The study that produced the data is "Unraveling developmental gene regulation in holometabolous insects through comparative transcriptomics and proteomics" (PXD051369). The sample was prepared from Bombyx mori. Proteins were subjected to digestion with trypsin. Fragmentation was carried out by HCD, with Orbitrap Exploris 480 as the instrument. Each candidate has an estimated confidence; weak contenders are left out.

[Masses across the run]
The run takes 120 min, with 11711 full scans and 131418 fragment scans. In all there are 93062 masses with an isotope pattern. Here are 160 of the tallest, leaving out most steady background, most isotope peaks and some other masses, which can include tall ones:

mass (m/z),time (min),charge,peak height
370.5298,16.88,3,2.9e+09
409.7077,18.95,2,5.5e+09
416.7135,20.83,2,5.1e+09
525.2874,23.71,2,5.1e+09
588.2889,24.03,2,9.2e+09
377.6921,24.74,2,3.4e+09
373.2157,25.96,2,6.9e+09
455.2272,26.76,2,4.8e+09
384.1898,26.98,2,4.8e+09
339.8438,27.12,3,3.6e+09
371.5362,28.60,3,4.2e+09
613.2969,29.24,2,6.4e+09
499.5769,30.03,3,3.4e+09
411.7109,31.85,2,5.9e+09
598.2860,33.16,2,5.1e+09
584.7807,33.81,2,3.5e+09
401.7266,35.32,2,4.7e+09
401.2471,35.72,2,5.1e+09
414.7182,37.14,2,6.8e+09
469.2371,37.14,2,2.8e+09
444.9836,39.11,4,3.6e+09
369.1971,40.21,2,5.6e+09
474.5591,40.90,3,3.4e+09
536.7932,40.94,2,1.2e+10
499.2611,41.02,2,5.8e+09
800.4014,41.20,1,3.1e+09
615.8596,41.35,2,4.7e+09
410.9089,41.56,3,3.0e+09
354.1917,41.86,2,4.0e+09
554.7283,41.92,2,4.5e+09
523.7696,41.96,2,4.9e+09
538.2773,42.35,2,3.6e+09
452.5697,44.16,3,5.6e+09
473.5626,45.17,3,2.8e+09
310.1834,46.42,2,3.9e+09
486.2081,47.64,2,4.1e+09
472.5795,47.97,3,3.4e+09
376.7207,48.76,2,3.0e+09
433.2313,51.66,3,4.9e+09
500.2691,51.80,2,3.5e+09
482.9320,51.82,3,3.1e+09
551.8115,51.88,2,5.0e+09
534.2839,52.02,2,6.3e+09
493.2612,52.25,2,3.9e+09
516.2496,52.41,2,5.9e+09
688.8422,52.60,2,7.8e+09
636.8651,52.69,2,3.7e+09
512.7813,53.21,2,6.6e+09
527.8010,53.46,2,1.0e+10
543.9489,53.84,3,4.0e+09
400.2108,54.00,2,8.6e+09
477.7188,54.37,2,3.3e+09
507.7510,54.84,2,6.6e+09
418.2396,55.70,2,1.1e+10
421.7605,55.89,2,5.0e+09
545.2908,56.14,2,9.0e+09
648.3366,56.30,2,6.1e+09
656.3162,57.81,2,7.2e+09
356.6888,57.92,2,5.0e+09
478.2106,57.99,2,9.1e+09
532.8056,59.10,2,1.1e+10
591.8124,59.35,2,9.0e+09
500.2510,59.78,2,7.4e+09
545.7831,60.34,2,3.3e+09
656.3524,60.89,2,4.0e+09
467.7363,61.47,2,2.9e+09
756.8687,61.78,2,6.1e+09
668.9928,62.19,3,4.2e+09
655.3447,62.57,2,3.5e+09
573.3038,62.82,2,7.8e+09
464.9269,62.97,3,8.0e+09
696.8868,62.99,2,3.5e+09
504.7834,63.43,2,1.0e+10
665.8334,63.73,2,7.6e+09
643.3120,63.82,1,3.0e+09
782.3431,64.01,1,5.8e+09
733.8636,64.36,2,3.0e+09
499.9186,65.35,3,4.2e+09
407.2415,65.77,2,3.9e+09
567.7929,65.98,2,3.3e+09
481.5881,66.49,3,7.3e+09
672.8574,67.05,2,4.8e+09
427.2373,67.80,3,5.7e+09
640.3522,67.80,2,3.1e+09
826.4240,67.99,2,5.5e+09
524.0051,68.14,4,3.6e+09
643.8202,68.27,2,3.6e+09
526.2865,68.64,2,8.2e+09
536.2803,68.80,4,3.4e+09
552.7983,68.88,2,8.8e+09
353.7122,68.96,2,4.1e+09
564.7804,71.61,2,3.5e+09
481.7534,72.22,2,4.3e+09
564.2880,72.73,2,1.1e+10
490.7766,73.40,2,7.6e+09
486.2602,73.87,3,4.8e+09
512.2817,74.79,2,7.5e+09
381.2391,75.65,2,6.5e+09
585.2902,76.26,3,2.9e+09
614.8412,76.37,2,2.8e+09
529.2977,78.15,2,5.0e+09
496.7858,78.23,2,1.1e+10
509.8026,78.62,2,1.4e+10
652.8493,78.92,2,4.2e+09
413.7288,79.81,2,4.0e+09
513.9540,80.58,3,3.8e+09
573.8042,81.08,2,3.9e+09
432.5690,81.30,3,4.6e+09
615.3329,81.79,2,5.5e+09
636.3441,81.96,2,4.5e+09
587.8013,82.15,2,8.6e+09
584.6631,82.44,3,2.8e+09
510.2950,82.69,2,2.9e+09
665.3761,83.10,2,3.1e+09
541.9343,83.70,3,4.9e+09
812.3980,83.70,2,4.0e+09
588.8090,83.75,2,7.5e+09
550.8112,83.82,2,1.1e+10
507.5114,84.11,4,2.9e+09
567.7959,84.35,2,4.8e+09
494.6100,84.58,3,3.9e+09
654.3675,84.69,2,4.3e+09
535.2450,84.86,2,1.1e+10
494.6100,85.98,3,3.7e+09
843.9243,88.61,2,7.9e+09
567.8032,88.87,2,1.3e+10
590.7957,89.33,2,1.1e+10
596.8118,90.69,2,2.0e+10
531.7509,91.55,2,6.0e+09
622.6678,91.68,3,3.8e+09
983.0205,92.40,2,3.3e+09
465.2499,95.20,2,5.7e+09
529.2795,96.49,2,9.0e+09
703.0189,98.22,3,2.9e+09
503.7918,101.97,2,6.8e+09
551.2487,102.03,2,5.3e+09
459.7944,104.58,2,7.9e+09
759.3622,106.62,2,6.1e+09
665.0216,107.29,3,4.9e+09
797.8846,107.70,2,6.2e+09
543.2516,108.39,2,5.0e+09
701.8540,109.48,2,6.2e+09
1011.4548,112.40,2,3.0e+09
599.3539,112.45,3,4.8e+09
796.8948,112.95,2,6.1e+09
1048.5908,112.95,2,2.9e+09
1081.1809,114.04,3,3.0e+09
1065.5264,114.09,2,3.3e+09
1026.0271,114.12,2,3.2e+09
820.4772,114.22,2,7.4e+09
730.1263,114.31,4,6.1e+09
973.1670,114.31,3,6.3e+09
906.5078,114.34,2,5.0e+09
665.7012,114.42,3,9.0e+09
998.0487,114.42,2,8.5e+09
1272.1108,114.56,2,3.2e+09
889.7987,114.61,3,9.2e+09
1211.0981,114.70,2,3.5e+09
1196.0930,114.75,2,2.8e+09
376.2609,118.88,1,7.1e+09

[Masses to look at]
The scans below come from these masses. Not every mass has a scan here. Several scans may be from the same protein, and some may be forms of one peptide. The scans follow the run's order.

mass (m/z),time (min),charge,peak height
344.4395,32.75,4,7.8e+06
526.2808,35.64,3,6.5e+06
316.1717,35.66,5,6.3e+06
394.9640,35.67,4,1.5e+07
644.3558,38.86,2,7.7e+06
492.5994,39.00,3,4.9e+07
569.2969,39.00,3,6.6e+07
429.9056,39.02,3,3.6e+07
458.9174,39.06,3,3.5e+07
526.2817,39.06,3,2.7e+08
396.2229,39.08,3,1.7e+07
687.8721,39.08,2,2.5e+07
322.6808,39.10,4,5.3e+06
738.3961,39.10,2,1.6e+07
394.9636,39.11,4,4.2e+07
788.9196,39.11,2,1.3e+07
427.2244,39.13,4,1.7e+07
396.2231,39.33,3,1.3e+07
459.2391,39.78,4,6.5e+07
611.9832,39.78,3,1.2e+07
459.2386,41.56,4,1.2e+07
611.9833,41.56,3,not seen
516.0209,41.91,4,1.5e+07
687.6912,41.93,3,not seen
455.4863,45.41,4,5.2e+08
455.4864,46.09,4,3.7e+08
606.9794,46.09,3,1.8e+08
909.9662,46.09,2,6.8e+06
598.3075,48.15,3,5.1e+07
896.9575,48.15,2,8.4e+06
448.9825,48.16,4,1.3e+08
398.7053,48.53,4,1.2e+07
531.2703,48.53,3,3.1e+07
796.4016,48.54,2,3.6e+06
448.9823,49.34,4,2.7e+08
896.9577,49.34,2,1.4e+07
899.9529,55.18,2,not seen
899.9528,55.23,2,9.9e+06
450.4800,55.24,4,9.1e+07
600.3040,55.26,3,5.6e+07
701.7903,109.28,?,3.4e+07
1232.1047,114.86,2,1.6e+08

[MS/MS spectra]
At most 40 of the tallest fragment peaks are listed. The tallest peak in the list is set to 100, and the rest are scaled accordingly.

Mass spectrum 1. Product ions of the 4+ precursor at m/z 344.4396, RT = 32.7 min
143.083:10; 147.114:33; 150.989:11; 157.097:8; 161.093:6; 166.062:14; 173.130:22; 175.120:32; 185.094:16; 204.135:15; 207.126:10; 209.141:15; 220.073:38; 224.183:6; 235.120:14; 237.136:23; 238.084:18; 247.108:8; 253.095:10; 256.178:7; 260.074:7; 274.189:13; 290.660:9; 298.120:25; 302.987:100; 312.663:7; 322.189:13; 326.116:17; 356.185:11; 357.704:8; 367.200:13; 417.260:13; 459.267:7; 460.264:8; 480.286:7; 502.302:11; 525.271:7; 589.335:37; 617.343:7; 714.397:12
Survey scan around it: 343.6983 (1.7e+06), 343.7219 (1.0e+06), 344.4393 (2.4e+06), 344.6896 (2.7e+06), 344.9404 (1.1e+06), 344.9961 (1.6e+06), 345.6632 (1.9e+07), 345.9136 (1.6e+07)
Putative IDs:
1. STVHVHPHLYGK: 99%
Source protein: Vitellogenin (VG, Q27309)
Explained peaks:
ion	m/z
y1+	147.114
a2+	161.093
y2+	204.135
y6++	357.704
y3+	367.200
y4+	480.286
y5+	617.343
y6+	714.397

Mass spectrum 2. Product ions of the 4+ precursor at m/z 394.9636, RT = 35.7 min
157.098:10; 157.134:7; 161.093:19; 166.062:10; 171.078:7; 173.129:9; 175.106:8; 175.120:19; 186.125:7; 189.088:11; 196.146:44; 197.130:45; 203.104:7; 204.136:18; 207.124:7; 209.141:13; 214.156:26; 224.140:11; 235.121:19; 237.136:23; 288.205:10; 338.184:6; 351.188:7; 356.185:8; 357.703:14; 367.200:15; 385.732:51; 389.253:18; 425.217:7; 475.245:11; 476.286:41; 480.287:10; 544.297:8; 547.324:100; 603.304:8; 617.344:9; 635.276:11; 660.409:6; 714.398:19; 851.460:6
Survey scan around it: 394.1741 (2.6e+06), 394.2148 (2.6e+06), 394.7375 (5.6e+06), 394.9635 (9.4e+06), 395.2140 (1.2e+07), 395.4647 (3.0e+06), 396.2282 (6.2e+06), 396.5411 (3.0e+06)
Relative to scan 1, this peptide measures about 202.10 Da heavier. The peaks in common include scan 1's y2+, y3+, y4+, y5+, y6+ and y6++.
Putative IDs:
1. TTSTVHVHPHLYGK: 99%
Source protein: Vitellogenin (VG, Q27309)
Explained peaks:
ion	m/z
a2+	175.106
y2-H2O+	186.125
b2+	203.104
y2+	204.136
y6++	357.703
y3+	367.200
y4+	480.287
y9++	544.297
y5+	617.344
y6+	714.398
y7+	851.460

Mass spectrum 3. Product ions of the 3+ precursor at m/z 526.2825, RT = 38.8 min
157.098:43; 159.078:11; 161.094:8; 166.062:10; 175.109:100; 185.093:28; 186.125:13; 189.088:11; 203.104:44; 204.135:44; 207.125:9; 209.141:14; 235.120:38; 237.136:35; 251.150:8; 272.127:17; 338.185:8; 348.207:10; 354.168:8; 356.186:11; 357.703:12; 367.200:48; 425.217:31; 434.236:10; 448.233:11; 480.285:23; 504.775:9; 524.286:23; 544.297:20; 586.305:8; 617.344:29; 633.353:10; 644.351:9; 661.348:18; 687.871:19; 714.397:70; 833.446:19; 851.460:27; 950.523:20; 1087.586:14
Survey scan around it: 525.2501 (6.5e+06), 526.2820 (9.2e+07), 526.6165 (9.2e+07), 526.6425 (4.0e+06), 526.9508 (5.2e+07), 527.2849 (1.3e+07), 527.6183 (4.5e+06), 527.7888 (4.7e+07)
The same neutral mass as scan 2, in a different charge state, but 3 min later. Recurring here: scan 2's y2+, y3+, y4+, y5+, y6+, y6++, y7+ and y9++.
Putative IDs:
1. TTSTVHVHPHLYGK: 99%
Source protein: Vitellogenin (VG, Q27309)
Explained peaks:
ion	m/z
int(TS-CO)	161.094
a2+	175.109
b2-H2O+	185.093
y2-H2O+	186.125
int(TS)	189.088
b2+	203.104
y2+	204.135
int(HP-CO)	207.125
int(VH-CO)	209.141
int(HP)	235.120
int(VH)	237.136
int(HL)	251.150
b3-H2O+	272.127
int(TVH)	338.185
int(PHL)	348.207
y6++	357.703
y3+	367.200
int(STVH)	425.217
y4+	480.285
y9++	544.297
y5+	617.344
y11++	644.351
y12++	687.871
y6+	714.397
y7+	851.460
y8+	950.523
y9+	1087.586

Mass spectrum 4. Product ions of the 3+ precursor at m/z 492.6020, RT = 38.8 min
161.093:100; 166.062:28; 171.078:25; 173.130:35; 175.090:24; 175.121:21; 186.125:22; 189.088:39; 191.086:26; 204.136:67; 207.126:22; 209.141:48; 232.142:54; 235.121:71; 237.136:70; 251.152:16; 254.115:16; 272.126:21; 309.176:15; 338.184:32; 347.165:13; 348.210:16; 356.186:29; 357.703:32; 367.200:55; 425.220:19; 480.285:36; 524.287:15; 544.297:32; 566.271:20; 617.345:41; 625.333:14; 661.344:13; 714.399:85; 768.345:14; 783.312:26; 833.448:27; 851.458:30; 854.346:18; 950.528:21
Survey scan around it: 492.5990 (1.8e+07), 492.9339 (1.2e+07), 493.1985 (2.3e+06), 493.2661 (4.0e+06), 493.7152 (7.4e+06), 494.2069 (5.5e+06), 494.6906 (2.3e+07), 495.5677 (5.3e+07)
Against scan 2, this peptide measures about 101.04 Da lighter. Recurring here: scan 2's y2+, y3+, y4+, y5+, y6+, y6++, y7+ and y9++.
Putative IDs:
1. TSTVHVHPHLYGK: 99%
Source protein: Vitellogenin (VG, Q27309)
Explained peaks:
ion	m/z
a2+	161.093
b2-H2O+	171.078
y2-H2O+	186.125
b2+	189.088
y2+	204.136
int(HP-CO)	207.126
int(VH-CO)	209.141
int(HP)	235.121
int(VH)	237.136
int(HL)	251.152
b3-H2O+	272.126
y5++	309.176
int(TVH)	338.184
y6++	357.703
y3+	367.200
int(STVH)	425.220
y4+	480.285
y9++	544.297
y5+	617.345
b6+	625.333
y6+	714.399
y7+	851.458
y8+	950.528

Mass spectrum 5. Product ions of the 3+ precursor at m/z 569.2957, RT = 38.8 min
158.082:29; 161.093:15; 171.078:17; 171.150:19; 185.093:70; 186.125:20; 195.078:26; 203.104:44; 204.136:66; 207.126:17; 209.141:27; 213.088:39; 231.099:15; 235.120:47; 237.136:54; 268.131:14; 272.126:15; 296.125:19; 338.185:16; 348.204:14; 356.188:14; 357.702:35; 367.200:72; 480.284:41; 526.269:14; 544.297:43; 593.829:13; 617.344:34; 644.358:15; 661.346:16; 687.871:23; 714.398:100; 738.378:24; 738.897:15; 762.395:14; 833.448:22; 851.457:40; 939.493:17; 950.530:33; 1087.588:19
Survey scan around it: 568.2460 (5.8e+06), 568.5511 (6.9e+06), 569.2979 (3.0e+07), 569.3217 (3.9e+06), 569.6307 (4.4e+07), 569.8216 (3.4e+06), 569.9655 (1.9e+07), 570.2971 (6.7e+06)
Compared with scan 3, the neutral mass is about 129.04 Da heavier. The peaks in common include that scan's y6+, y6++, y7+, y8+, y9+, y9++, y11++ and y12++.
Putative IDs:
1. ETTSTVHVHPHLYGK: 99%
Source protein: Vitellogenin (VG, Q27309)
Explained peaks:
ion	m/z
y2-H2O+	186.125
a2+	203.104
y2+	204.136
int(HP-CO)	207.126
int(VH-CO)	209.141
b2-H2O+	213.088
b2+	231.099
int(HP)	235.120
int(VH)	237.136
int(TVH)	338.185
int(PHL)	348.204
y6++	357.702
y3+	367.200
y4+	480.284
y9++	544.297
y10++	593.829
y5+	617.344
y11++	644.358
b12-H2O++	661.346
y12++	687.871
y6+	714.398
y7+	851.457
y8+	950.530
y9+	1087.588

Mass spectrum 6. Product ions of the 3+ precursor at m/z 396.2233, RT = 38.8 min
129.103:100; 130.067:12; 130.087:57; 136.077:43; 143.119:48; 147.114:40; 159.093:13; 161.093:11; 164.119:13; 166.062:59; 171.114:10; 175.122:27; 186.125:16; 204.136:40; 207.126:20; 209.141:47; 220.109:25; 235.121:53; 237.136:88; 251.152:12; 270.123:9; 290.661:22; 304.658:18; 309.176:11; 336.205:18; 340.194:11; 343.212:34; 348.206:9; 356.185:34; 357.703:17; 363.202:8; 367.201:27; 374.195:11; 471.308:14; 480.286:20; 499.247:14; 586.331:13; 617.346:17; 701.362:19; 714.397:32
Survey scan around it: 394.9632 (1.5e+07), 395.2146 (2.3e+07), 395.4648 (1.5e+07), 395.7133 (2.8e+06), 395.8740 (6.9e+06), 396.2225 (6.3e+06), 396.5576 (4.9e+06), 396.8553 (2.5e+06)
Against scan 1, the neutral mass is about 188.08 Da lighter. Recurring here: scan 1's y1+, y2+, y3+, y4+, y5+, y6+ and y6++.
Putative IDs:
1. VHVHPHLYGK: 99%
Source protein: Vitellogenin (VG, Q27309)
Explained peaks:
ion	m/z
y1-H2O+	129.103
y1-NH3+	130.087
immonium Y	136.077
y1+	147.114
y2-H2O+	186.125
y2+	204.136
int(HP-CO)	207.126
a2+	209.141
int(HP)	235.121
b2+	237.136
int(HL)	251.152
y5++	309.176
b3+	336.205
int(PHL)	348.206
y6++	357.703
y9+++	363.202
y3+	367.201
int(HVH)	374.195
y4+	480.286
y5+	617.346
y6+	714.397

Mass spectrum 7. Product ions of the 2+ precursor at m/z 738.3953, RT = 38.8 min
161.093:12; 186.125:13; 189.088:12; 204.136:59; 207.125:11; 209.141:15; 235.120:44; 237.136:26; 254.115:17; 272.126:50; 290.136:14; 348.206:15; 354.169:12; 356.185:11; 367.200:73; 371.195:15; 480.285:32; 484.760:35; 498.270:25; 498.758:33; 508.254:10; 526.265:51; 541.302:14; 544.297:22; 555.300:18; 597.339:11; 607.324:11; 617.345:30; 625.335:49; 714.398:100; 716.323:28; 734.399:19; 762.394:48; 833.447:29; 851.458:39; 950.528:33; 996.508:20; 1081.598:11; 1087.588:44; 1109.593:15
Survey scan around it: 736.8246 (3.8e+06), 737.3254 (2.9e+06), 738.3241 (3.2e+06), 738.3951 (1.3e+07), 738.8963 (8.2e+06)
Same neutral mass as scan 4, in a different charge state and at about the same time. Shared peaks include scan 4's y2+, y3+, y4+, y5+, y6+, y7+, y8+ and y9++.
Putative IDs:
1. TSTVHVHPHLYGK: 99%
Source protein: Vitellogenin (VG, Q27309)
Explained peaks:
ion	m/z
a2+	161.093
y2-H2O+	186.125
b2+	189.088
y2+	204.136
int(HP-CO)	207.125
int(VH-CO)	209.141
int(HP)	235.120
int(VH)	237.136
b3-H2O+	272.126
b3+	290.136
int(PHL)	348.206
y3+	367.200
b4-H2O+	371.195
y4+	480.285
a5+	498.270
b9++	498.758
b5-H2O+	508.254
b5+	526.265
y9++	544.297
b10++	555.300
a6+	597.339
b6-H2O+	607.324
y5+	617.345
b6+	625.335
y6+	714.398
a7+	734.399
b7+	762.394
y7+	851.458
y8+	950.528
b9+	996.508
a10+	1081.598
y9+	1087.588
b10+	1109.593

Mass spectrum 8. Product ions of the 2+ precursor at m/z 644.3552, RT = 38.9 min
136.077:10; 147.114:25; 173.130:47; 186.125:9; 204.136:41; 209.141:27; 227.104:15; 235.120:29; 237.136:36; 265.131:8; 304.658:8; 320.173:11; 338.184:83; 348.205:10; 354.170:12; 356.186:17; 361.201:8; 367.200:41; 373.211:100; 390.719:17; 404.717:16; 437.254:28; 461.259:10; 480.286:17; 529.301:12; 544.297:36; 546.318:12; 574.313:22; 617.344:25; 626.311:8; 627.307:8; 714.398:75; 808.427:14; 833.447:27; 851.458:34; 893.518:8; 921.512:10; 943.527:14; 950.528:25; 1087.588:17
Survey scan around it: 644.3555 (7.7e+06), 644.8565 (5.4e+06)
Relative to scan 1, this peptide measures about 87.03 Da lighter. Recurring here: that scan's y1+, y2+, y3+, y4+, y5+ and y6+.
Putative IDs:
1. TVHVHPHLYGK: 99%
Source protein: Vitellogenin (VG, Q27309)
Explained peaks:
ion	m/z
immonium Y	136.077
y1+	147.114
a2+	173.130
y2-H2O+	186.125
y2+	204.136
int(VH-CO)	209.141
int(HP)	235.120
int(VH)	237.136
b3-H2O+	320.173
b3+	338.184
int(PHL)	348.205
y3+	367.200
b7++	404.717
b4+	437.254
b8++	461.259
y4+	480.286
y9++	544.297
a5+	546.318
b5+	574.313
y5+	617.344
y6+	714.398
b7+	808.427
y7+	851.458
a8+	893.518
b8+	921.512
y8+	950.528
y9+	1087.588

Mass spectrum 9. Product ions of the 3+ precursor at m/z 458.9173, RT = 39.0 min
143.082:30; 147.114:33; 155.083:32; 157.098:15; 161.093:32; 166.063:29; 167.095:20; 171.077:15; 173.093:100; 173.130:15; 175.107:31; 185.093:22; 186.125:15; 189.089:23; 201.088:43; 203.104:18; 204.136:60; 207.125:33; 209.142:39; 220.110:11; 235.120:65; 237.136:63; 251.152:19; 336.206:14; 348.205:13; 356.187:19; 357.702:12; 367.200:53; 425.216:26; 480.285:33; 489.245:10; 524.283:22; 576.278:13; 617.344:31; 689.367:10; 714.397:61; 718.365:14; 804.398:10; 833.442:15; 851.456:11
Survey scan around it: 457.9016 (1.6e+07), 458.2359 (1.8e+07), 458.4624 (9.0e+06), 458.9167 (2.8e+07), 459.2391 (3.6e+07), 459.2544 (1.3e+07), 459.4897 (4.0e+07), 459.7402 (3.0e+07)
Same neutral mass as scan 1, in a different charge state, but 6 min later. Recurring here: scan 1's y1+, y2+, y3+, y4+, y5+, y6+ and y6++.
Putative IDs:
1. STVHVHPHLYGK: 99%
Source protein: Vitellogenin (VG, Q27309)
Explained peaks:
ion	m/z
y1+	147.114
a2+	161.093
b2-H2O+	171.077
y2-H2O+	186.125
b2+	189.089
y2+	204.136
int(VHV)	336.206
int(PHL)	348.205
y6++	357.702
y3+	367.200
b4+	425.216
y4+	480.285
b5+	524.283
y5+	617.344
y6+	714.397
y7+	851.456

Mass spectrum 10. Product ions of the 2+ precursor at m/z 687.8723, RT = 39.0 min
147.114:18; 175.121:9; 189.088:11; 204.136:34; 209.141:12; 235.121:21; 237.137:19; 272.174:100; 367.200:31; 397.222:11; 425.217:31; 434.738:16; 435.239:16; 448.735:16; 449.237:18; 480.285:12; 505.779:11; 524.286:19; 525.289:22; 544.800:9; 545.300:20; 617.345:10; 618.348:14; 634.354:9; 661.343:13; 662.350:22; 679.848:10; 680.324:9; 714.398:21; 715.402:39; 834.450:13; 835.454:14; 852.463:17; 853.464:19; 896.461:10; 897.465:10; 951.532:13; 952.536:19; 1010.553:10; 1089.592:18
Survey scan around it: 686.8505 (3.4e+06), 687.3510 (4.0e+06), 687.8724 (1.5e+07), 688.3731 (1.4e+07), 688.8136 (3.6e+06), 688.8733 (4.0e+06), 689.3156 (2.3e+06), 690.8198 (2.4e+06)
The same neutral mass as scan 9, at another charge and at about the same time. The peaks in common include scan 9's b4+, b5+, y1+, y2+, y3+, y4+, y5+ and y6+.
Putative IDs:
1. STVHVHPHLYGK: 99%
Source protein: Vitellogenin (VG, Q27309)
Explained peaks:
ion	m/z
y1+	147.114
b2+	189.088
y2+	204.136
y3+	367.200
a4+	397.222
b4+	425.217
y4+	480.285
b5+	524.286
y5+	617.345
b6+	661.343
y6+	714.398

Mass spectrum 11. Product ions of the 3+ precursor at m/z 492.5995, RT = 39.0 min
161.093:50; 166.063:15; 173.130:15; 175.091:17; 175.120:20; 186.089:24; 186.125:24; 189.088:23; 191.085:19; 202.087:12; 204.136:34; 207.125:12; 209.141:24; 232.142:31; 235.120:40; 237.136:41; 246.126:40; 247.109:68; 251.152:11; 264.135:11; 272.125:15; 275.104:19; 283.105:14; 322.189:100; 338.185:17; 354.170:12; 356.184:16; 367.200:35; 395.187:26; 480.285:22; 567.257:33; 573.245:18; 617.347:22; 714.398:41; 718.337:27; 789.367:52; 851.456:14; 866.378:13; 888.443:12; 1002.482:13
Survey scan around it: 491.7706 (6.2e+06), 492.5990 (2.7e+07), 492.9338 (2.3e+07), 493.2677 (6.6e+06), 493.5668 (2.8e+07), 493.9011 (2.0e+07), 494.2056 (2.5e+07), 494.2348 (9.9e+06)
The same neutral mass as scan 7, in a different charge state and at about the same time. Shared peaks include that scan's b2+, y2+, y3+, y4+, y5+, y6+ and y7+.
Putative IDs:
1. TSTVHVHPHLYGK: 99%
Source protein: Vitellogenin (VG, Q27309)
Explained peaks:
ion	m/z
a2+	161.093
y2-H2O+	186.125
b2+	189.088
y2+	204.136
b3-H2O+	272.125
int(TVH)	338.185
y3+	367.200
y4+	480.285
y5+	617.347
y6+	714.398
y7+	851.456

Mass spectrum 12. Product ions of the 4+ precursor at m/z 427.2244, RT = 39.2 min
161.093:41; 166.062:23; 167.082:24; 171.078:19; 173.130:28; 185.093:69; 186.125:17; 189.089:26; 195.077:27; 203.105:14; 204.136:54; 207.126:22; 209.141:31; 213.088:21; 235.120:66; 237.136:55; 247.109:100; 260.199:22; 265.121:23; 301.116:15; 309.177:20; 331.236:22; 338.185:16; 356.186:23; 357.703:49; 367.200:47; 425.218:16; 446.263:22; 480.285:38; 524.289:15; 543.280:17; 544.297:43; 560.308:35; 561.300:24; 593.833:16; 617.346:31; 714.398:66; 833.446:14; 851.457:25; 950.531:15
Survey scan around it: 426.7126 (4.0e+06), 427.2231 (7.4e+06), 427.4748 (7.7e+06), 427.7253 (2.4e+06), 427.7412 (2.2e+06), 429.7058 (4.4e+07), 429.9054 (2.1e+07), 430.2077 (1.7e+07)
Same neutral mass as scan 5, at another charge and at about the same time. Shared peaks include that scan's y4+, y5+, y6+, y6++, y7+, y8+, y9++ and y10++.
Putative IDs:
1. ETTSTVHVHPHLYGK: 99%
Source protein: Vitellogenin (VG, Q27309)
Explained peaks:
ion	m/z
y2-H2O+	186.125
a2+	203.105
y2+	204.136
b2-H2O+	213.088
y5++	309.177
int(TVH)	338.185
y6++	357.703
y3+	367.200
int(STVH)	425.218
y4+	480.285
y9++	544.297
y10++	593.833
y5+	617.346
y6+	714.398
y7+	851.457
y8+	950.531

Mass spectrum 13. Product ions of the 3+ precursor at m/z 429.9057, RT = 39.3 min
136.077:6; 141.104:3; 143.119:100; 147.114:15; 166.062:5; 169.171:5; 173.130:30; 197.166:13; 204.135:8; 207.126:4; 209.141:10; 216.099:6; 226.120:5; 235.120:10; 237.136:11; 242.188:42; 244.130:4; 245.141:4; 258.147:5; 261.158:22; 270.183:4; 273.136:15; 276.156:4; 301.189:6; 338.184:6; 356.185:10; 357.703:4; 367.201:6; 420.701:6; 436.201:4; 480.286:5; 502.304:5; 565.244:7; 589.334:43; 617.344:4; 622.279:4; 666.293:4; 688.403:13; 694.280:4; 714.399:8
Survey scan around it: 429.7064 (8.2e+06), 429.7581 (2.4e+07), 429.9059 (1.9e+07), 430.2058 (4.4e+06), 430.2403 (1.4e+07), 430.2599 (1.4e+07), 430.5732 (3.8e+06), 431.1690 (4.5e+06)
Same neutral mass as scan 8, in a different charge state and at about the same time. Recurring here: that scan's b3+, y1+, y2+, y3+, y4+, y5+ and y6+.
Putative IDs:
1. TVHVHPHLYGK: 98%
Source protein: Vitellogenin (VG, Q27309)
Explained peaks:
ion	m/z
immonium Y	136.077
y1+	147.114
a2+	173.130
y2+	204.135
b3+	338.184
y6++	357.703
y3+	367.201
y4+	480.286
y5+	617.344
y6+	714.399

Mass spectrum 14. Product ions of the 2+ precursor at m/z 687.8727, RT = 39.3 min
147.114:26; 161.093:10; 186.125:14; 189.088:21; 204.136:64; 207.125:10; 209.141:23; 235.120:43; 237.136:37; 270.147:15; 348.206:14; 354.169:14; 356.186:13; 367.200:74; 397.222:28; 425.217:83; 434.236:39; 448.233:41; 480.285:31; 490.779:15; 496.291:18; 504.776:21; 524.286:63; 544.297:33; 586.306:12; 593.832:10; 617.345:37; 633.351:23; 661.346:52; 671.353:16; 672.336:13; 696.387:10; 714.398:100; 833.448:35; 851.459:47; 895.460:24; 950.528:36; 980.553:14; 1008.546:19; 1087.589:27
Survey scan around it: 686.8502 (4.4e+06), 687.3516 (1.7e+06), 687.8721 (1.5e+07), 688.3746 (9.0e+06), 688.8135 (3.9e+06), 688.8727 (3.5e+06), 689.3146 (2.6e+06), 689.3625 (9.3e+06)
The same neutral mass as scan 9, at another charge and at about the same time. The peaks in common include that scan's b5+, y1+, y2+, y3+, y4+, y5+, y6+ and y7+.
Putative IDs:
1. STVHVHPHLYGK: 99%
Source protein: Vitellogenin (VG, Q27309)
Explained peaks:
ion	m/z
y1+	147.114
a2+	161.093
y2-H2O+	186.125
b2+	189.088
y2+	204.136
int(HP-CO)	207.125
int(VH-CO)	209.141
int(HP)	235.120
int(VH)	237.136
b3-H2O+	270.147
int(PHL)	348.206
y3+	367.200
a4+	397.222
b4+	425.217
b8++	448.233
y4+	480.285
a5+	496.291
b9++	504.776
b5+	524.286
y9++	544.297
b10++	586.306
y10++	593.832
y5+	617.345
a6+	633.351
b6+	661.346
y6+	714.398
y7+	851.459
b8+	895.460
y8+	950.528
a9+	980.553
b9+	1008.546
y9+	1087.589

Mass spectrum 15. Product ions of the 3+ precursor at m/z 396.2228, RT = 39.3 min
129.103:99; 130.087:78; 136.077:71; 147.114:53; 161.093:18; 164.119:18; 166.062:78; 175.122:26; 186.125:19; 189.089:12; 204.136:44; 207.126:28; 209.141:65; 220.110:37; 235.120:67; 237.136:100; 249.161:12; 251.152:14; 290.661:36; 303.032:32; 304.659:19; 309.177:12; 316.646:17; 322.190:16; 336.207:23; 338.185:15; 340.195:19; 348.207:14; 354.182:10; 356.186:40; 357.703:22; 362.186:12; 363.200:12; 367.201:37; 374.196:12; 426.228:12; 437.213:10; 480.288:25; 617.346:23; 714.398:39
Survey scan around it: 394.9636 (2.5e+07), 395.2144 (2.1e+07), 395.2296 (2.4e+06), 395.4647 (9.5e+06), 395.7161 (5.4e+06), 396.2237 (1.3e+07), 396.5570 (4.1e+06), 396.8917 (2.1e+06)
The same precursor as scan 6. Recurring here: that scan's y2+, y3+, y4+, y5+, y5++, y6+, y6++ and y9+++.
Putative IDs:
1. VHVHPHLYGK: 99%
Source protein: Vitellogenin (VG, Q27309)
Explained peaks:
ion	m/z
y1-H2O+	129.103
y1-NH3+	130.087
immonium Y	136.077
y1+	147.114
y2-H2O+	186.125
y2+	204.136
int(HP-CO)	207.126
a2+	209.141
int(HP)	235.120
b2+	237.136
int(HL)	251.152
y5++	309.177
b3+	336.207
int(PHL)	348.207
y6++	357.703
y9+++	363.200
y3+	367.201
int(HVH)	374.196
y4+	480.288
y5+	617.346
y6+	714.398

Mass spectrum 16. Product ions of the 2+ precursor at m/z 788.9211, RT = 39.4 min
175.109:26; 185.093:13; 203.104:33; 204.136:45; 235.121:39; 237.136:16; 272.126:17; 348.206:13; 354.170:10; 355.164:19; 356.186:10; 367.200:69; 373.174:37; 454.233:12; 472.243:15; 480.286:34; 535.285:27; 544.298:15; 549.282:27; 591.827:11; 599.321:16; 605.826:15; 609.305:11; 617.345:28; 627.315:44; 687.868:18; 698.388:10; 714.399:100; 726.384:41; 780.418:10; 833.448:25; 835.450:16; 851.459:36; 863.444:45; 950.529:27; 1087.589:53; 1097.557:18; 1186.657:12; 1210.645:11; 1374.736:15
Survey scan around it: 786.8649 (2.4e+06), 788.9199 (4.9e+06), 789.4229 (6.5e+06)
Same neutral mass as scan 3, in a different charge state. The peaks in common include scan 3's y4+, y5+, y6+, y7+, y8+, y9+, y9++ and y12++.
Putative IDs:
1. TTSTVHVHPHLYGK: 99%
Source protein: Vitellogenin (VG, Q27309)
Explained peaks:
ion	m/z
a2+	175.109
b2-H2O+	185.093
b2+	203.104
y2+	204.136
int(HP)	235.121
int(VH)	237.136
b3-H2O+	272.126
int(PHL)	348.206
y3+	367.200
b4-H2O+	373.174
b5-H2O+	472.243
y4+	480.286
y9++	544.298
b10++	549.282
a6+	599.321
b11++	605.826
b6-H2O+	609.305
y5+	617.345
b6+	627.315
y12++	687.868
a7+	698.388
y6+	714.399
b7+	726.384
a8+	835.450
y7+	851.459
b8+	863.444
y8+	950.529
y9+	1087.589
b10+	1097.557
y10+	1186.657
b11+	1210.645
y12+	1374.736

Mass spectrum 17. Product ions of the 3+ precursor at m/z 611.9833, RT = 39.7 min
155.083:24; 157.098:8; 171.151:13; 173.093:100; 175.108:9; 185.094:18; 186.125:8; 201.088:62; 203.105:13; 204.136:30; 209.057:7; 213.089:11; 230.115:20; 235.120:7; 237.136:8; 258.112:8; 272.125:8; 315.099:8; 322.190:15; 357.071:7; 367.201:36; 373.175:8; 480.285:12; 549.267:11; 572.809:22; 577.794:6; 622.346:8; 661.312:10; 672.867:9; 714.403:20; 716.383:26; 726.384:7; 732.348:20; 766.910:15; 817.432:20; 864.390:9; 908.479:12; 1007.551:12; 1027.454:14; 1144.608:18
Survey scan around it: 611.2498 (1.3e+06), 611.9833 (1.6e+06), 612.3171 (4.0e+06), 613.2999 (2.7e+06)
Compared with scan 12, this peptide measures about 128.06 Da heavier. The peaks in common include scan 12's y2+, y3+, y4+ and y6+.
Putative IDs:
1. AETTSTVHVH(cam)PHLYGK: 90%
Source protein: Vitellogenin (VG, Q27309)
Explained peaks:
ion	m/z
a2+	173.093
int(TT-CO)	175.108
int(TT-H2O)	185.094
y2-H2O+	186.125
b2+	201.088
int(TT)	203.105
y2+	204.136
int(PH)	235.120
int(VH)	237.136
y3+	367.201
y4+	480.285
y9++	572.809
y10++	622.346
y11++	672.867
y6+	714.403
y12++	716.383
y13++	766.910
y14++	817.432
y7+	908.479
y8+	1007.551
y9+	1144.608

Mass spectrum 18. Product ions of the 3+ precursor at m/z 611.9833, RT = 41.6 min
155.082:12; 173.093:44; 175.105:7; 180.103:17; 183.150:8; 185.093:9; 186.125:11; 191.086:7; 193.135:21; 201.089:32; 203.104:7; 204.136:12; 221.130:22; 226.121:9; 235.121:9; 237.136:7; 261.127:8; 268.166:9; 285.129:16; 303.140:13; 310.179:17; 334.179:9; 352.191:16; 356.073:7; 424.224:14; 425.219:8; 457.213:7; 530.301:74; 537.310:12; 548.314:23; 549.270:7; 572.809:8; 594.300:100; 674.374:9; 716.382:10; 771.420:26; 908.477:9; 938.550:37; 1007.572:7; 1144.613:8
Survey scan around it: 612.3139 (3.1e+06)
Putative IDs: not identified

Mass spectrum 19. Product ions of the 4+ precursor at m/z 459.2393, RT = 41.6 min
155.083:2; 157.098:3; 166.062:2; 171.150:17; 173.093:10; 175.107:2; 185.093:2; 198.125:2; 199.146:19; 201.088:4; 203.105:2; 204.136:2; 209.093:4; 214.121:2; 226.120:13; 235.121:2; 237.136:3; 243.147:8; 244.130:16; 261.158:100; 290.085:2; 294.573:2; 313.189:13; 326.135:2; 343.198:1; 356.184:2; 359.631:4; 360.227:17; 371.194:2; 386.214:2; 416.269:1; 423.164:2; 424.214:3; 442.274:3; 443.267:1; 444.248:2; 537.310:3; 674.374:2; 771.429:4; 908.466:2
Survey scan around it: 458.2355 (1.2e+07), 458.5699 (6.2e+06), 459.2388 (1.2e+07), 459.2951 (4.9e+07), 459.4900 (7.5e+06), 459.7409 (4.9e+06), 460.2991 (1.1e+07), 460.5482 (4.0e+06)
Putative IDs: no confident match

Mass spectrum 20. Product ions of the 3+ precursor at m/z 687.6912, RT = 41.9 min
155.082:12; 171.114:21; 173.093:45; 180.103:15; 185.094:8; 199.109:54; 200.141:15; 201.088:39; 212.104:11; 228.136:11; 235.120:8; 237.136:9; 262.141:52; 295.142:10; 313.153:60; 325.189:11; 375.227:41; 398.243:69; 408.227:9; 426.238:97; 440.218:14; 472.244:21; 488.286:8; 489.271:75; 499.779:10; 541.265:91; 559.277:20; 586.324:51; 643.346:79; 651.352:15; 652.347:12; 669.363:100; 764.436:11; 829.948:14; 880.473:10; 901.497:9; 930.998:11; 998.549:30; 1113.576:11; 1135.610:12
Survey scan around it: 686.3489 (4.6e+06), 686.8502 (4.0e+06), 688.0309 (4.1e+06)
Compared with scan 17, the neutral mass is about 227.12 Da heavier. Recurring here: that scan's b2+. Shifted by that mass, divided by the ion's charge: that scan's y7+ to 1135.610 (y9+ here), y12++ to 829.948 (y14++ here), y13++ to 880.473 (y15++ here), y14++ to 930.998 (y16++ here).
Putative IDs:
1. AETTSTVHVHPHLYGK(fo)QK: 85%
2. something unlisted: 15%
Source protein: Vitellogenin (VG, Q27309)
Explained peaks:
ion	m/z
a2+	173.093
b2+	201.088
y4+	488.286
y8++	499.779
y5+	651.352
y6+	764.436
y14++	829.948
y15++	880.473
y7+	901.497
y16++	930.998
y8+	998.549
y9+	1135.610

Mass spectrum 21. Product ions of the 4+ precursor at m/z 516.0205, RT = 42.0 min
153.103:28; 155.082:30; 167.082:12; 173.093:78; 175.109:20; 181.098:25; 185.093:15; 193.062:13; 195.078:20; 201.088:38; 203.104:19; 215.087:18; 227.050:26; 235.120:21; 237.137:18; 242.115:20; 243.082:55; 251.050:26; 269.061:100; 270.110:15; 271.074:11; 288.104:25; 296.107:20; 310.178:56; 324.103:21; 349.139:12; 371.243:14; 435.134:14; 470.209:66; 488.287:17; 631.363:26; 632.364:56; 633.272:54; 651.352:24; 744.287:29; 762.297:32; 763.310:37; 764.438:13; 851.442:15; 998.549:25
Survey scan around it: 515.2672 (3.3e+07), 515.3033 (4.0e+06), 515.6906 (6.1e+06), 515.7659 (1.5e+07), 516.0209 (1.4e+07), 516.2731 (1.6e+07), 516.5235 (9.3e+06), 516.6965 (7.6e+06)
Putative IDs:
1. AETTSTVHVHPHLYGK(fo)QK: 30%
2. AETTSTVHVHPHLYGKQK(fo): 5%
3. something unlisted: 65%
The site of the modification is ambiguous.
Source protein: Vitellogenin (VG, Q27309), if the peptide is right
Explained peaks, assuming the first:
ion	m/z
a2+	173.093
b2+	201.088
y4+	488.287
y5+	651.352
y6+	764.438
y8+	998.549

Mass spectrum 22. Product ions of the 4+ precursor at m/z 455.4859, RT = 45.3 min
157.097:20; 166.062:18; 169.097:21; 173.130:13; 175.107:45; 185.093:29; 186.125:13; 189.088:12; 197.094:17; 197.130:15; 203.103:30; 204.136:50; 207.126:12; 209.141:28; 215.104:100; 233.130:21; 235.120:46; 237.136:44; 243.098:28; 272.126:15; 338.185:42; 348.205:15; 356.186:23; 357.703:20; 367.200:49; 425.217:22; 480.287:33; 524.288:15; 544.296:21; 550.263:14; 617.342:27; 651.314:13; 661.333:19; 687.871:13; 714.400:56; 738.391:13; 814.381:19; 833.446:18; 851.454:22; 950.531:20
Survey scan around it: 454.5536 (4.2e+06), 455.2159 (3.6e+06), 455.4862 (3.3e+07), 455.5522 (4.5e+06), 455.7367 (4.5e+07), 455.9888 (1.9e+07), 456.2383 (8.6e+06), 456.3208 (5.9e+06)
Relative to scan 17, the neutral mass is about 15.01 Da lighter. Shared peaks include that scan's y2+, y3+, y4+ and y6+.
Putative IDs:
1. (ac)-AETTSTVHVHPHLYGK: 80%
2. something unlisted: 20%
Source protein: Vitellogenin (VG, Q27309), if the peptide is right
Explained peaks:
ion	m/z
int(TT-CO)	175.107
int(TT-H2O)	185.093
y2-H2O+	186.125
int(TS)	189.088
int(TT)	203.103
y2+	204.136
int(HP-CO)	207.126
int(VH-CO)	209.141
a2+	215.104
int(HP)	235.120
int(VH)	237.136
b2+	243.098
int(TVH)	338.185
int(PHL)	348.205
y6++	357.703
y3+	367.200
int(STVH)	425.217
y4+	480.287
y9++	544.296
y5+	617.342
b12-H2O++	661.333
y12++	687.871
y6+	714.400
y13++	738.391
y7+	851.454
y8+	950.531

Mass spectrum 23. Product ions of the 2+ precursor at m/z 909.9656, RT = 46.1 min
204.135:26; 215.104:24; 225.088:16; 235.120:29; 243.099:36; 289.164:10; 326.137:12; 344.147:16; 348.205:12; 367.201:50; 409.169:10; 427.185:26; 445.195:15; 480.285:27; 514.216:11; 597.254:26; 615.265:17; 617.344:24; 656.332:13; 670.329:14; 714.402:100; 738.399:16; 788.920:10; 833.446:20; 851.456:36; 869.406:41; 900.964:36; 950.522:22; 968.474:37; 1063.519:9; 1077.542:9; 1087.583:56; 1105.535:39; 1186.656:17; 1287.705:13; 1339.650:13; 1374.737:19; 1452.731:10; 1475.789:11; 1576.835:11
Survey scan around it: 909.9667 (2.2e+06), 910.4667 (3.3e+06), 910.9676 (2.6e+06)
Relative to scan 17, this peptide measures about 15.01 Da lighter. Shared peaks include scan 17's y2+, y3+, y4+ and y6+.
Putative IDs:
1. (ac)-AETTSTVHVHPHLYGK: 90%
Source protein: Vitellogenin (VG, Q27309)
Explained peaks:
ion	m/z
y2+	204.135
a2+	215.104
b2-H2O+	225.088
int(HP)	235.120
b2+	243.099
b3-H2O+	326.137
b3+	344.147
int(PHL)	348.205
y3+	367.201
b4-H2O+	427.185
b4+	445.195
y4+	480.285
b5-H2O+	514.216
b6-H2O+	615.265
y5+	617.344
b12++	670.329
y6+	714.402
y13++	738.399
y14++	788.920
y7+	851.456
b8+	869.406
precursor-H2O++	900.964
y8+	950.522
b9+	968.474
a10+	1077.542
y9+	1087.583
b10+	1105.535
y10+	1186.656
y11+	1287.705
b12+	1339.650
y12+	1374.737
b13+	1452.731
y13+	1475.789
y14+	1576.835

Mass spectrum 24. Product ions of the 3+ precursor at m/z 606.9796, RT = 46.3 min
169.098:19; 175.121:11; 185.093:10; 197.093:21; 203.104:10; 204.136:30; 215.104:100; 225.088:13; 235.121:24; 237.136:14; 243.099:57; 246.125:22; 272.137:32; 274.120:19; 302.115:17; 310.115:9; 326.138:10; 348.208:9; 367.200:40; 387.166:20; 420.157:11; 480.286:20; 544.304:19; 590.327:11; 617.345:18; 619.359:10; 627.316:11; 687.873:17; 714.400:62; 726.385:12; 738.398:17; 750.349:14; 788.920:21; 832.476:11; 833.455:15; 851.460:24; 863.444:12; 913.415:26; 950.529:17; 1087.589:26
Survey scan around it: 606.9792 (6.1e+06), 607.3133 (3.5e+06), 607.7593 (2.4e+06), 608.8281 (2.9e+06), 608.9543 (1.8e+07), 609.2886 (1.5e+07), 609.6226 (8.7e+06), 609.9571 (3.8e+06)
The same neutral mass as scan 23, in a different charge state and at about the same time. The peaks in common include that scan's y4+, y5+, y6+, y7+, y8+, y9+, y13++ and y14++.
Putative IDs:
1. (ac)-AETTSTVHVHPHLYGK: 85%
2. something unlisted: 15%
Source protein: Vitellogenin (VG, Q27309)
Explained peaks:
ion	m/z
int(TT-H2O)	185.093
int(TT)	203.104
y2+	204.136
a2+	215.104
b2-H2O+	225.088
int(HP)	235.121
int(VH)	237.136
b2+	243.099
b3-H2O+	326.138
int(PHL)	348.208
y3+	367.200
y4+	480.286
y9++	544.304
y5+	617.345
y12++	687.873
y6+	714.400
y13++	738.398
y14++	788.920
y7+	851.460
y8+	950.529
y9+	1087.589

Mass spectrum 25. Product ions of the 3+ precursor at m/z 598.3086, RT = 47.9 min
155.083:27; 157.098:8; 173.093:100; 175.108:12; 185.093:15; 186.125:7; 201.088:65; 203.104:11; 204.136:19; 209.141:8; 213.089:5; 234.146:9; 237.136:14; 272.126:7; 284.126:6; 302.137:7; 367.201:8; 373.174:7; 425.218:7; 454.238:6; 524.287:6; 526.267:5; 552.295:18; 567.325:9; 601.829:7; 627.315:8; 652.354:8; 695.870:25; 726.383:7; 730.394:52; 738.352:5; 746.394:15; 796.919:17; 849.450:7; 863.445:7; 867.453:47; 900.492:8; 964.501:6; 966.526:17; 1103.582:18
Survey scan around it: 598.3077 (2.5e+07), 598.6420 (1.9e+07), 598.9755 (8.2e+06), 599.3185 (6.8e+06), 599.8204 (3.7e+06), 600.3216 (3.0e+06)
Putative IDs:
1. AETTSTVHVHPH(ox)LYGK: 50%
2. AETTSTVHVHP(ox)HLYGK: 25%
3. something unlisted: 25%
The site of the modification is ambiguous.
Source protein: Vitellogenin (VG, Q27309), if the peptide is right
Explained peaks, assuming the first:
ion	m/z
a2+	173.093
int(TT-CO)	175.108
int(TT-H2O)	185.093
y2-H2O+	186.125
b2+	201.088
int(TT)	203.104
y2+	204.136
int(VH-CO)	209.141
int(VH)	237.136
b3-H2O+	284.126
b3+	302.137
y3+	367.201
int(STVH)	425.218
y9++	552.295
y10++	601.829
y11++	652.354
y12++	695.870
y6+	730.394
y13++	746.394
y14++	796.919
y7+	867.453
y8+	966.526
y9+	1103.582

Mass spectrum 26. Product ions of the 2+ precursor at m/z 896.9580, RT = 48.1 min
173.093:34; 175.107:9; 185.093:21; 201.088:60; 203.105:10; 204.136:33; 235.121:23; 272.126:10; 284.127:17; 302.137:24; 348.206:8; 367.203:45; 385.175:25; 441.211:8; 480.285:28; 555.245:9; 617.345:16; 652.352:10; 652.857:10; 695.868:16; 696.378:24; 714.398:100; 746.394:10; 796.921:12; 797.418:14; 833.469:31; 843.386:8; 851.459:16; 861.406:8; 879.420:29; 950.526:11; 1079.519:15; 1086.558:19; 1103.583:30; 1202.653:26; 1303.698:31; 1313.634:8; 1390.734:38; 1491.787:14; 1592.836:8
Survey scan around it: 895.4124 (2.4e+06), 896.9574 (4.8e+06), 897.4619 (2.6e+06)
Compared with scan 17, this peptide measures about 41.03 Da lighter. The peaks in common include that scan's b2+, y2+, y3+, y4+ and y6+. Shifted by that mass, divided by the ion's charge: that scan's y9+ to 1103.583, y11++ to 652.352, y12++ to 695.868, y13++ to 746.394, y14++ to 796.921.
Putative IDs:
1. AETTSTVH(ox)VHPHLYGK: 90%
Source protein: Vitellogenin (VG, Q27309)
Explained peaks:
ion	m/z
a2+	173.093
int(TT-CO)	175.107
int(TT-H2O)	185.093
b2+	201.088
int(TT)	203.105
y2+	204.136
int(HP)	235.121
b3-H2O+	284.127
b3+	302.137
int(PHL)	348.206
y3+	367.203
b4-H2O+	385.175
int(STVH(ox))	441.211
y4+	480.285
y5+	617.345
y11++	652.352
y11++ 13C	652.857
y12++	695.868
y6+	714.398
y13++	746.394
y14++	796.921
y14++ 13C	797.418
b8+	843.386
y7+	851.459
y8+	950.526
b10+	1079.519
y9-NH3+	1086.558
y9+	1103.583
y10+	1202.653
y11+	1303.698
b12+	1313.634
y12+	1390.734
y13+	1491.787
y14+	1592.836

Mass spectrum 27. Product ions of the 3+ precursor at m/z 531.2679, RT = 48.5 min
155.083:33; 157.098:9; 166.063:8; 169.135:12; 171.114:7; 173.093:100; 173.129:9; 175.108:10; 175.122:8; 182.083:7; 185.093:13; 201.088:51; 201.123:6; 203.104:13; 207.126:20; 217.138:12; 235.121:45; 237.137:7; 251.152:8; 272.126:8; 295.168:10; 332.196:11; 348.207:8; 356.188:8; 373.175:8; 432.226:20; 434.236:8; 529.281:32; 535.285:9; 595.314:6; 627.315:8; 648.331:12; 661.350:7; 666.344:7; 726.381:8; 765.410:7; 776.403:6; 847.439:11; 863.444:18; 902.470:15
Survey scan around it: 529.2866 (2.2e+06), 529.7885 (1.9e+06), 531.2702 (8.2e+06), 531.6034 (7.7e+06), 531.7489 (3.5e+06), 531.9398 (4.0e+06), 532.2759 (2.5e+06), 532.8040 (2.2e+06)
Against scan 17, this peptide measures about 242.15 Da lighter. The peaks in common include scan 17's b2+. Shifted by that mass, divided by the ion's charge: that scan's y7+ to 666.344 (y5+ here), y8+ to 765.410 (y6+ here), y9+ to 902.470 (y7+ here), y12++ to 595.314 (y10++ here).
Putative IDs:
1. AETTSTVHVHPHLY: 99%
Source protein: Vitellogenin (VG, Q27309)
Explained peaks:
ion	m/z
a2+	173.093
int(TV-CO)	173.129
int(TT-CO)	175.108
y1+	182.083
int(TT-H2O)	185.093
b2+	201.088
int(TV)	201.123
int(TT)	203.104
int(HP-CO)	207.126
int(HP)	235.121
int(VH)	237.137
int(HL)	251.152
y2+	295.168
int(PHL)	348.207
y3+	432.226
y4+	529.281
y10++	595.314
y5+	666.344
y6+	765.410
y7+	902.470

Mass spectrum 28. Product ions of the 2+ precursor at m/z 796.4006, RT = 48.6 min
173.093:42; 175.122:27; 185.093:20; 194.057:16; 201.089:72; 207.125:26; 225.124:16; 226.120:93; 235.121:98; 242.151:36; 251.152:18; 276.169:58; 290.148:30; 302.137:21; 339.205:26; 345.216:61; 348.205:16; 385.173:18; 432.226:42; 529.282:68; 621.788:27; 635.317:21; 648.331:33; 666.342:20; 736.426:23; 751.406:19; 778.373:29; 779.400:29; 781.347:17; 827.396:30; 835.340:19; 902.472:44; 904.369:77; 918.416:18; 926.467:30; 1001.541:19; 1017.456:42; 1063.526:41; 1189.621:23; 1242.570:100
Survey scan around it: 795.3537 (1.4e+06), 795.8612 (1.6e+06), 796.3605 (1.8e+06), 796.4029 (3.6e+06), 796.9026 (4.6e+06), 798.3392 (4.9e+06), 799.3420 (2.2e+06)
The same neutral mass as scan 27, at another charge and at about the same time. Recurring here: scan 27's b2+, y3+, y4+, y5+ and y7+.
Putative IDs:
1. AETTSTVHVHPHLY: 99%
Source protein: Vitellogenin (VG, Q27309)
Explained peaks:
ion	m/z
a2+	173.093
b2+	201.089
b3+	302.137
int(PHL)	348.205
b4-H2O+	385.173
y3+	432.226
y4+	529.282
y5+	666.342
b8+	827.396
y7+	902.472
b9+	926.467
y8+	1001.541
b10+	1063.526
y10+	1189.621

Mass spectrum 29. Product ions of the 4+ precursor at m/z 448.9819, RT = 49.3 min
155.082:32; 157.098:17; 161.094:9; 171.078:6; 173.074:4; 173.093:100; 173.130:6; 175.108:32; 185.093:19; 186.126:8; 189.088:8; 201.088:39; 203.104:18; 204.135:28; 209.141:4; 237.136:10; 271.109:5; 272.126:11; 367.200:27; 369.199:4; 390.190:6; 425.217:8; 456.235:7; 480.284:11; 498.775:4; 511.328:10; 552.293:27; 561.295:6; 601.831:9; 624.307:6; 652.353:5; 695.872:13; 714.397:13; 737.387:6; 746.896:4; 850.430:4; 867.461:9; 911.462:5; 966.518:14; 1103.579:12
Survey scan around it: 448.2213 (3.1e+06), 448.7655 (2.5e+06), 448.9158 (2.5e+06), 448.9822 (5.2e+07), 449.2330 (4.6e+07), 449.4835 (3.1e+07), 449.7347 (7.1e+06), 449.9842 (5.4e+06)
Same neutral mass as scan 26, at another charge. A modification may sit on another residue here, which would move the fragments between the two sites. The peaks in common include that scan's b2+, y2+, y3+, y4+, y6+, y9+, y11++ and y12++.
Putative IDs:
1. AETTSTVHVH(ox)PHLYGK: 85%
2. something unlisted: 15%
Source protein: Vitellogenin (VG, Q27309)
Explained peaks:
ion	m/z
int(TS-CO)	161.094
int(TS-H2O)	171.078
a2+	173.093
int(TT-CO)	175.108
int(TT-H2O)	185.093
y2-H2O+	186.126
int(TS)	189.088
b2+	201.088
int(TT)	203.104
y2+	204.135
int(VH-CO)	209.141
int(VH)	237.136
y3+	367.200
int(HVH(ox))	390.190
int(STVH)	425.217
y4+	480.284
y9++	552.293
y10++	601.831
y11++	652.353
y12++	695.872
y6+	714.397
y13-H2O++	737.387
y7-NH3+	850.430
y7+	867.461
y8+	966.518
y9+	1103.579

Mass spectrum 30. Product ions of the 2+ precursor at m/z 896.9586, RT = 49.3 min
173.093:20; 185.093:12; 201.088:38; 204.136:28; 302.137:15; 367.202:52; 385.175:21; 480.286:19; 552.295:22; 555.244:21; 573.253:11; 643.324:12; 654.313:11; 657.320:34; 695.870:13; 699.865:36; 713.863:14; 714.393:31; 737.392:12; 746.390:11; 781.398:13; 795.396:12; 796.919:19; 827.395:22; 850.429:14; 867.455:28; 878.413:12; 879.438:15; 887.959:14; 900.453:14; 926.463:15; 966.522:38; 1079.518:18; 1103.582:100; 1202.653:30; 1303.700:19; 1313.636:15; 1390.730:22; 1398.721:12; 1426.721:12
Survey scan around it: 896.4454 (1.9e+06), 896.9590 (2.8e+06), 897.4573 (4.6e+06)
The same precursor as scan 26. A modification may sit on another residue here, which would move the fragments between the two sites. Recurring here: that scan's y6+, y9+, y10+, y11+, y12+, y12++, y13++ and y14++.
Putative IDs:
1. AETTSTVHVH(ox)PHLYGK: 90%
Source protein: Vitellogenin (VG, Q27309)
Explained peaks:
ion	m/z
a2+	173.093
b2+	201.088
y2+	204.136
b3+	302.137
y3+	367.202
b4-H2O+	385.175
y4+	480.286
y9++	552.295
b6-H2O+	573.253
b12++	657.320
y12++	695.870
b13++	713.863
y6+	714.393
y13-H2O++	737.392
y13++	746.390
b14++	795.396
y14++	796.919
b8+	827.395
y7-NH3+	850.429
y7+	867.455
precursor-H2O++	887.959
b9+	926.463
y8+	966.522
b10+	1079.518
y9+	1103.582
y10+	1202.653
y11+	1303.700
b12+	1313.636
y12+	1390.730
a13+	1398.721
b13+	1426.721

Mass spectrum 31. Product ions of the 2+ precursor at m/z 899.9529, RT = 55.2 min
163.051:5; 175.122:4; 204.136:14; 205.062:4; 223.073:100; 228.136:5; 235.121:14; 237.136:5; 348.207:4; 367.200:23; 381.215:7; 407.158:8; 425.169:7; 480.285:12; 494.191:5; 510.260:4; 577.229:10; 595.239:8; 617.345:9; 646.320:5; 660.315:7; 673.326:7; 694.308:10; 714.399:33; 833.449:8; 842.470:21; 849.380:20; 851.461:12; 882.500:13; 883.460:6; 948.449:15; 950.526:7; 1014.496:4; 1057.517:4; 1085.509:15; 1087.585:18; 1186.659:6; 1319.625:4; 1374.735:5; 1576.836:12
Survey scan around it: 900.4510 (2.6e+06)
Compared with scan 17, this peptide measures about 35.04 Da lighter. Recurring here: that scan's y2+, y3+, y4+ and y6+.
Putative IDs:
1. AETTSTVHVHPHLYGK, carrying a sodium ion in place of a proton (+21.982 Da) at an undetermined site: 90%
Source protein: Vitellogenin (VG, Q27309)
Explained peaks:
ion	m/z
y2+	204.136
b2-H2O+	205.062
b2+	223.073
int(HP)	235.121
int(VH)	237.136
int(PHL)	348.207
y3+	367.200
b4-H2O+	407.158
b4+	425.169
y4+	480.285
b5-H2O+	494.191
b6-H2O+	595.239
y5+	617.345
b12++	660.315
b7-H2O+	694.308
y6+	714.399
b8+	849.380
y7+	851.461
b9+	948.449
y8+	950.526
a10+	1057.517
b10+	1085.509
y9+	1087.585
y10+	1186.659
b12+	1319.625
y12+	1374.735
y14+	1576.836

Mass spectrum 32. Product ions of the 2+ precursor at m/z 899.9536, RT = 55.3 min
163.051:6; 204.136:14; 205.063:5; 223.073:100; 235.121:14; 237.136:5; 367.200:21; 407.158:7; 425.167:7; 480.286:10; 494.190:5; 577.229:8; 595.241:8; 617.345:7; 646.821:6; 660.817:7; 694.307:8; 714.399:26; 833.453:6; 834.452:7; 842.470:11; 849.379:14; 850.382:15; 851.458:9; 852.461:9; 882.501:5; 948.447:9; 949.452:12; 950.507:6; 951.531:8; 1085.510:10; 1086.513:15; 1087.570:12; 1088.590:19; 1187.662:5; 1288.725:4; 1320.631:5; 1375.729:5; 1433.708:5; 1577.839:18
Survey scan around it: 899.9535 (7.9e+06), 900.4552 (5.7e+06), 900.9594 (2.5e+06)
Same precursor as scan 31 and at about the same time. Shared peaks include that scan's b9+, b10+, y2+, y3+, y4+, y5+, y6+ and y7+.
Putative IDs:
1. AETTSTVHVHPHLYGK with a sodium ion in place of a proton (+21.982 Da); the site is not settled: 90%
Source protein: Vitellogenin (VG, Q27309)
Explained peaks:
ion	m/z
y2+	204.136
b2-H2O+	205.063
b2+	223.073
int(HP)	235.121
int(VH)	237.136
y3+	367.200
b4-H2O+	407.158
b4+	425.167
y4+	480.286
b5-H2O+	494.190
b6-H2O+	595.241
y5+	617.345
b7-H2O+	694.307
y6+	714.399
b8+	849.379
b8+ 13C	850.382
y7+	851.458
y7+ 13C	852.461
b9+	948.447
b10+	1085.510

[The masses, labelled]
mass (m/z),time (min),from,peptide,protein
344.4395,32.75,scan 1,STVHVHPHLYGK,VG
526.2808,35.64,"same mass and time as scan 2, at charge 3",TTSTVHVHPHLYGK,VG
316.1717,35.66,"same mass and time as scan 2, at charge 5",TTSTVHVHPHLYGK,VG
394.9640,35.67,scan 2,TTSTVHVHPHLYGK,VG
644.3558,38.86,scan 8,TVHVHPHLYGK,VG
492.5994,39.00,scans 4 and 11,TSTVHVHPHLYGK,VG
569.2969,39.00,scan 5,ETTSTVHVHPHLYGK,VG
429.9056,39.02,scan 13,TVHVHPHLYGK,VG
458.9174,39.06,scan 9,STVHVHPHLYGK,VG
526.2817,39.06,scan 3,TTSTVHVHPHLYGK,VG
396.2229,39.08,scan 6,VHVHPHLYGK,VG
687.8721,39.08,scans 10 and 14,STVHVHPHLYGK,VG
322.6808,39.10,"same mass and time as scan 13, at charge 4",TVHVHPHLYGK,VG
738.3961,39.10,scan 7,TSTVHVHPHLYGK,VG
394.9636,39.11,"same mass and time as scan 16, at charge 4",TTSTVHVHPHLYGK,VG
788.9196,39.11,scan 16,TTSTVHVHPHLYGK,VG
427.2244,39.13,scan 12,ETTSTVHVHPHLYGK,VG
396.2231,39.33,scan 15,VHVHPHLYGK,VG
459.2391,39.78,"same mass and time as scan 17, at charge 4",AETTSTVHVH(cam)PHLYGK,VG
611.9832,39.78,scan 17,AETTSTVHVH(cam)PHLYGK,VG
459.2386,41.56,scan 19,unlabelled,-
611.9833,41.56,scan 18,unlabelled,-
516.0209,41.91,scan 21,AETTSTVHVHPHLYGK(fo)QK (only a guess),"VG, if the peptide is right"
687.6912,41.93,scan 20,AETTSTVHVHPHLYGK(fo)QK,VG
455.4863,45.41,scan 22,(ac)-AETTSTVHVHPHLYGK (uncertain),"VG, if the peptide is right"
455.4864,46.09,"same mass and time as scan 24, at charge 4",(ac)-AETTSTVHVHPHLYGK,VG
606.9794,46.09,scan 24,(ac)-AETTSTVHVHPHLYGK,VG
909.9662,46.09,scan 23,(ac)-AETTSTVHVHPHLYGK,VG
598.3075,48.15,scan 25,AETTSTVHVHPH(ox)LYGK (only a guess),"VG, if the peptide is right"
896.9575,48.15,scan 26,AETTSTVH(ox)VHPHLYGK,VG
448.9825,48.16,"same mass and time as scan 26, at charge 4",AETTSTVH(ox)VHPHLYGK,VG
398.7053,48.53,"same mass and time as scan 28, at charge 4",AETTSTVHVHPHLY,VG
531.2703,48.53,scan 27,AETTSTVHVHPHLY,VG
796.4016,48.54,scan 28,AETTSTVHVHPHLY,VG
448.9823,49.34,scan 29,AETTSTVHVH(ox)PHLYGK,VG
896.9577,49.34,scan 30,AETTSTVHVH(ox)PHLYGK,VG
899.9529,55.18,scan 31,"AETTSTVHVHPHLYGK and a sodium ion in place of a proton (+21.982 Da), position not fixed by the fragments",VG
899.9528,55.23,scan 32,AETTSTVHVHPHLYGK + a sodium ion in place of a proton (+21.982 Da) (site open),VG
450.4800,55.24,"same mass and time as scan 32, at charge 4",AETTSTVHVHPHLYGK with a sodium ion in place of a proton (+21.982 Da); the site is not settled,VG
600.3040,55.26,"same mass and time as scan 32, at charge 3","AETTSTVHVHPHLYGK plus a sodium ion in place of a proton (+21.982 Da), site not determined",VG
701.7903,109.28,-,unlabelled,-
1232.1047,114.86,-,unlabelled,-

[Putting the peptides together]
- Scans 1, 2, 3, 4, 5, 6, 7, 8, 9, 10, 11, 12, 13, 14, 15, 16, 17, 20, 23, 24, 26, 27, 28, 29, 30, 31 and 32: 9 peptides of Vitellogenin (VG, Q27309). These scans cover residues 270-287 of its 1782 residues. Scans 21, 22 and 25 may belong here too.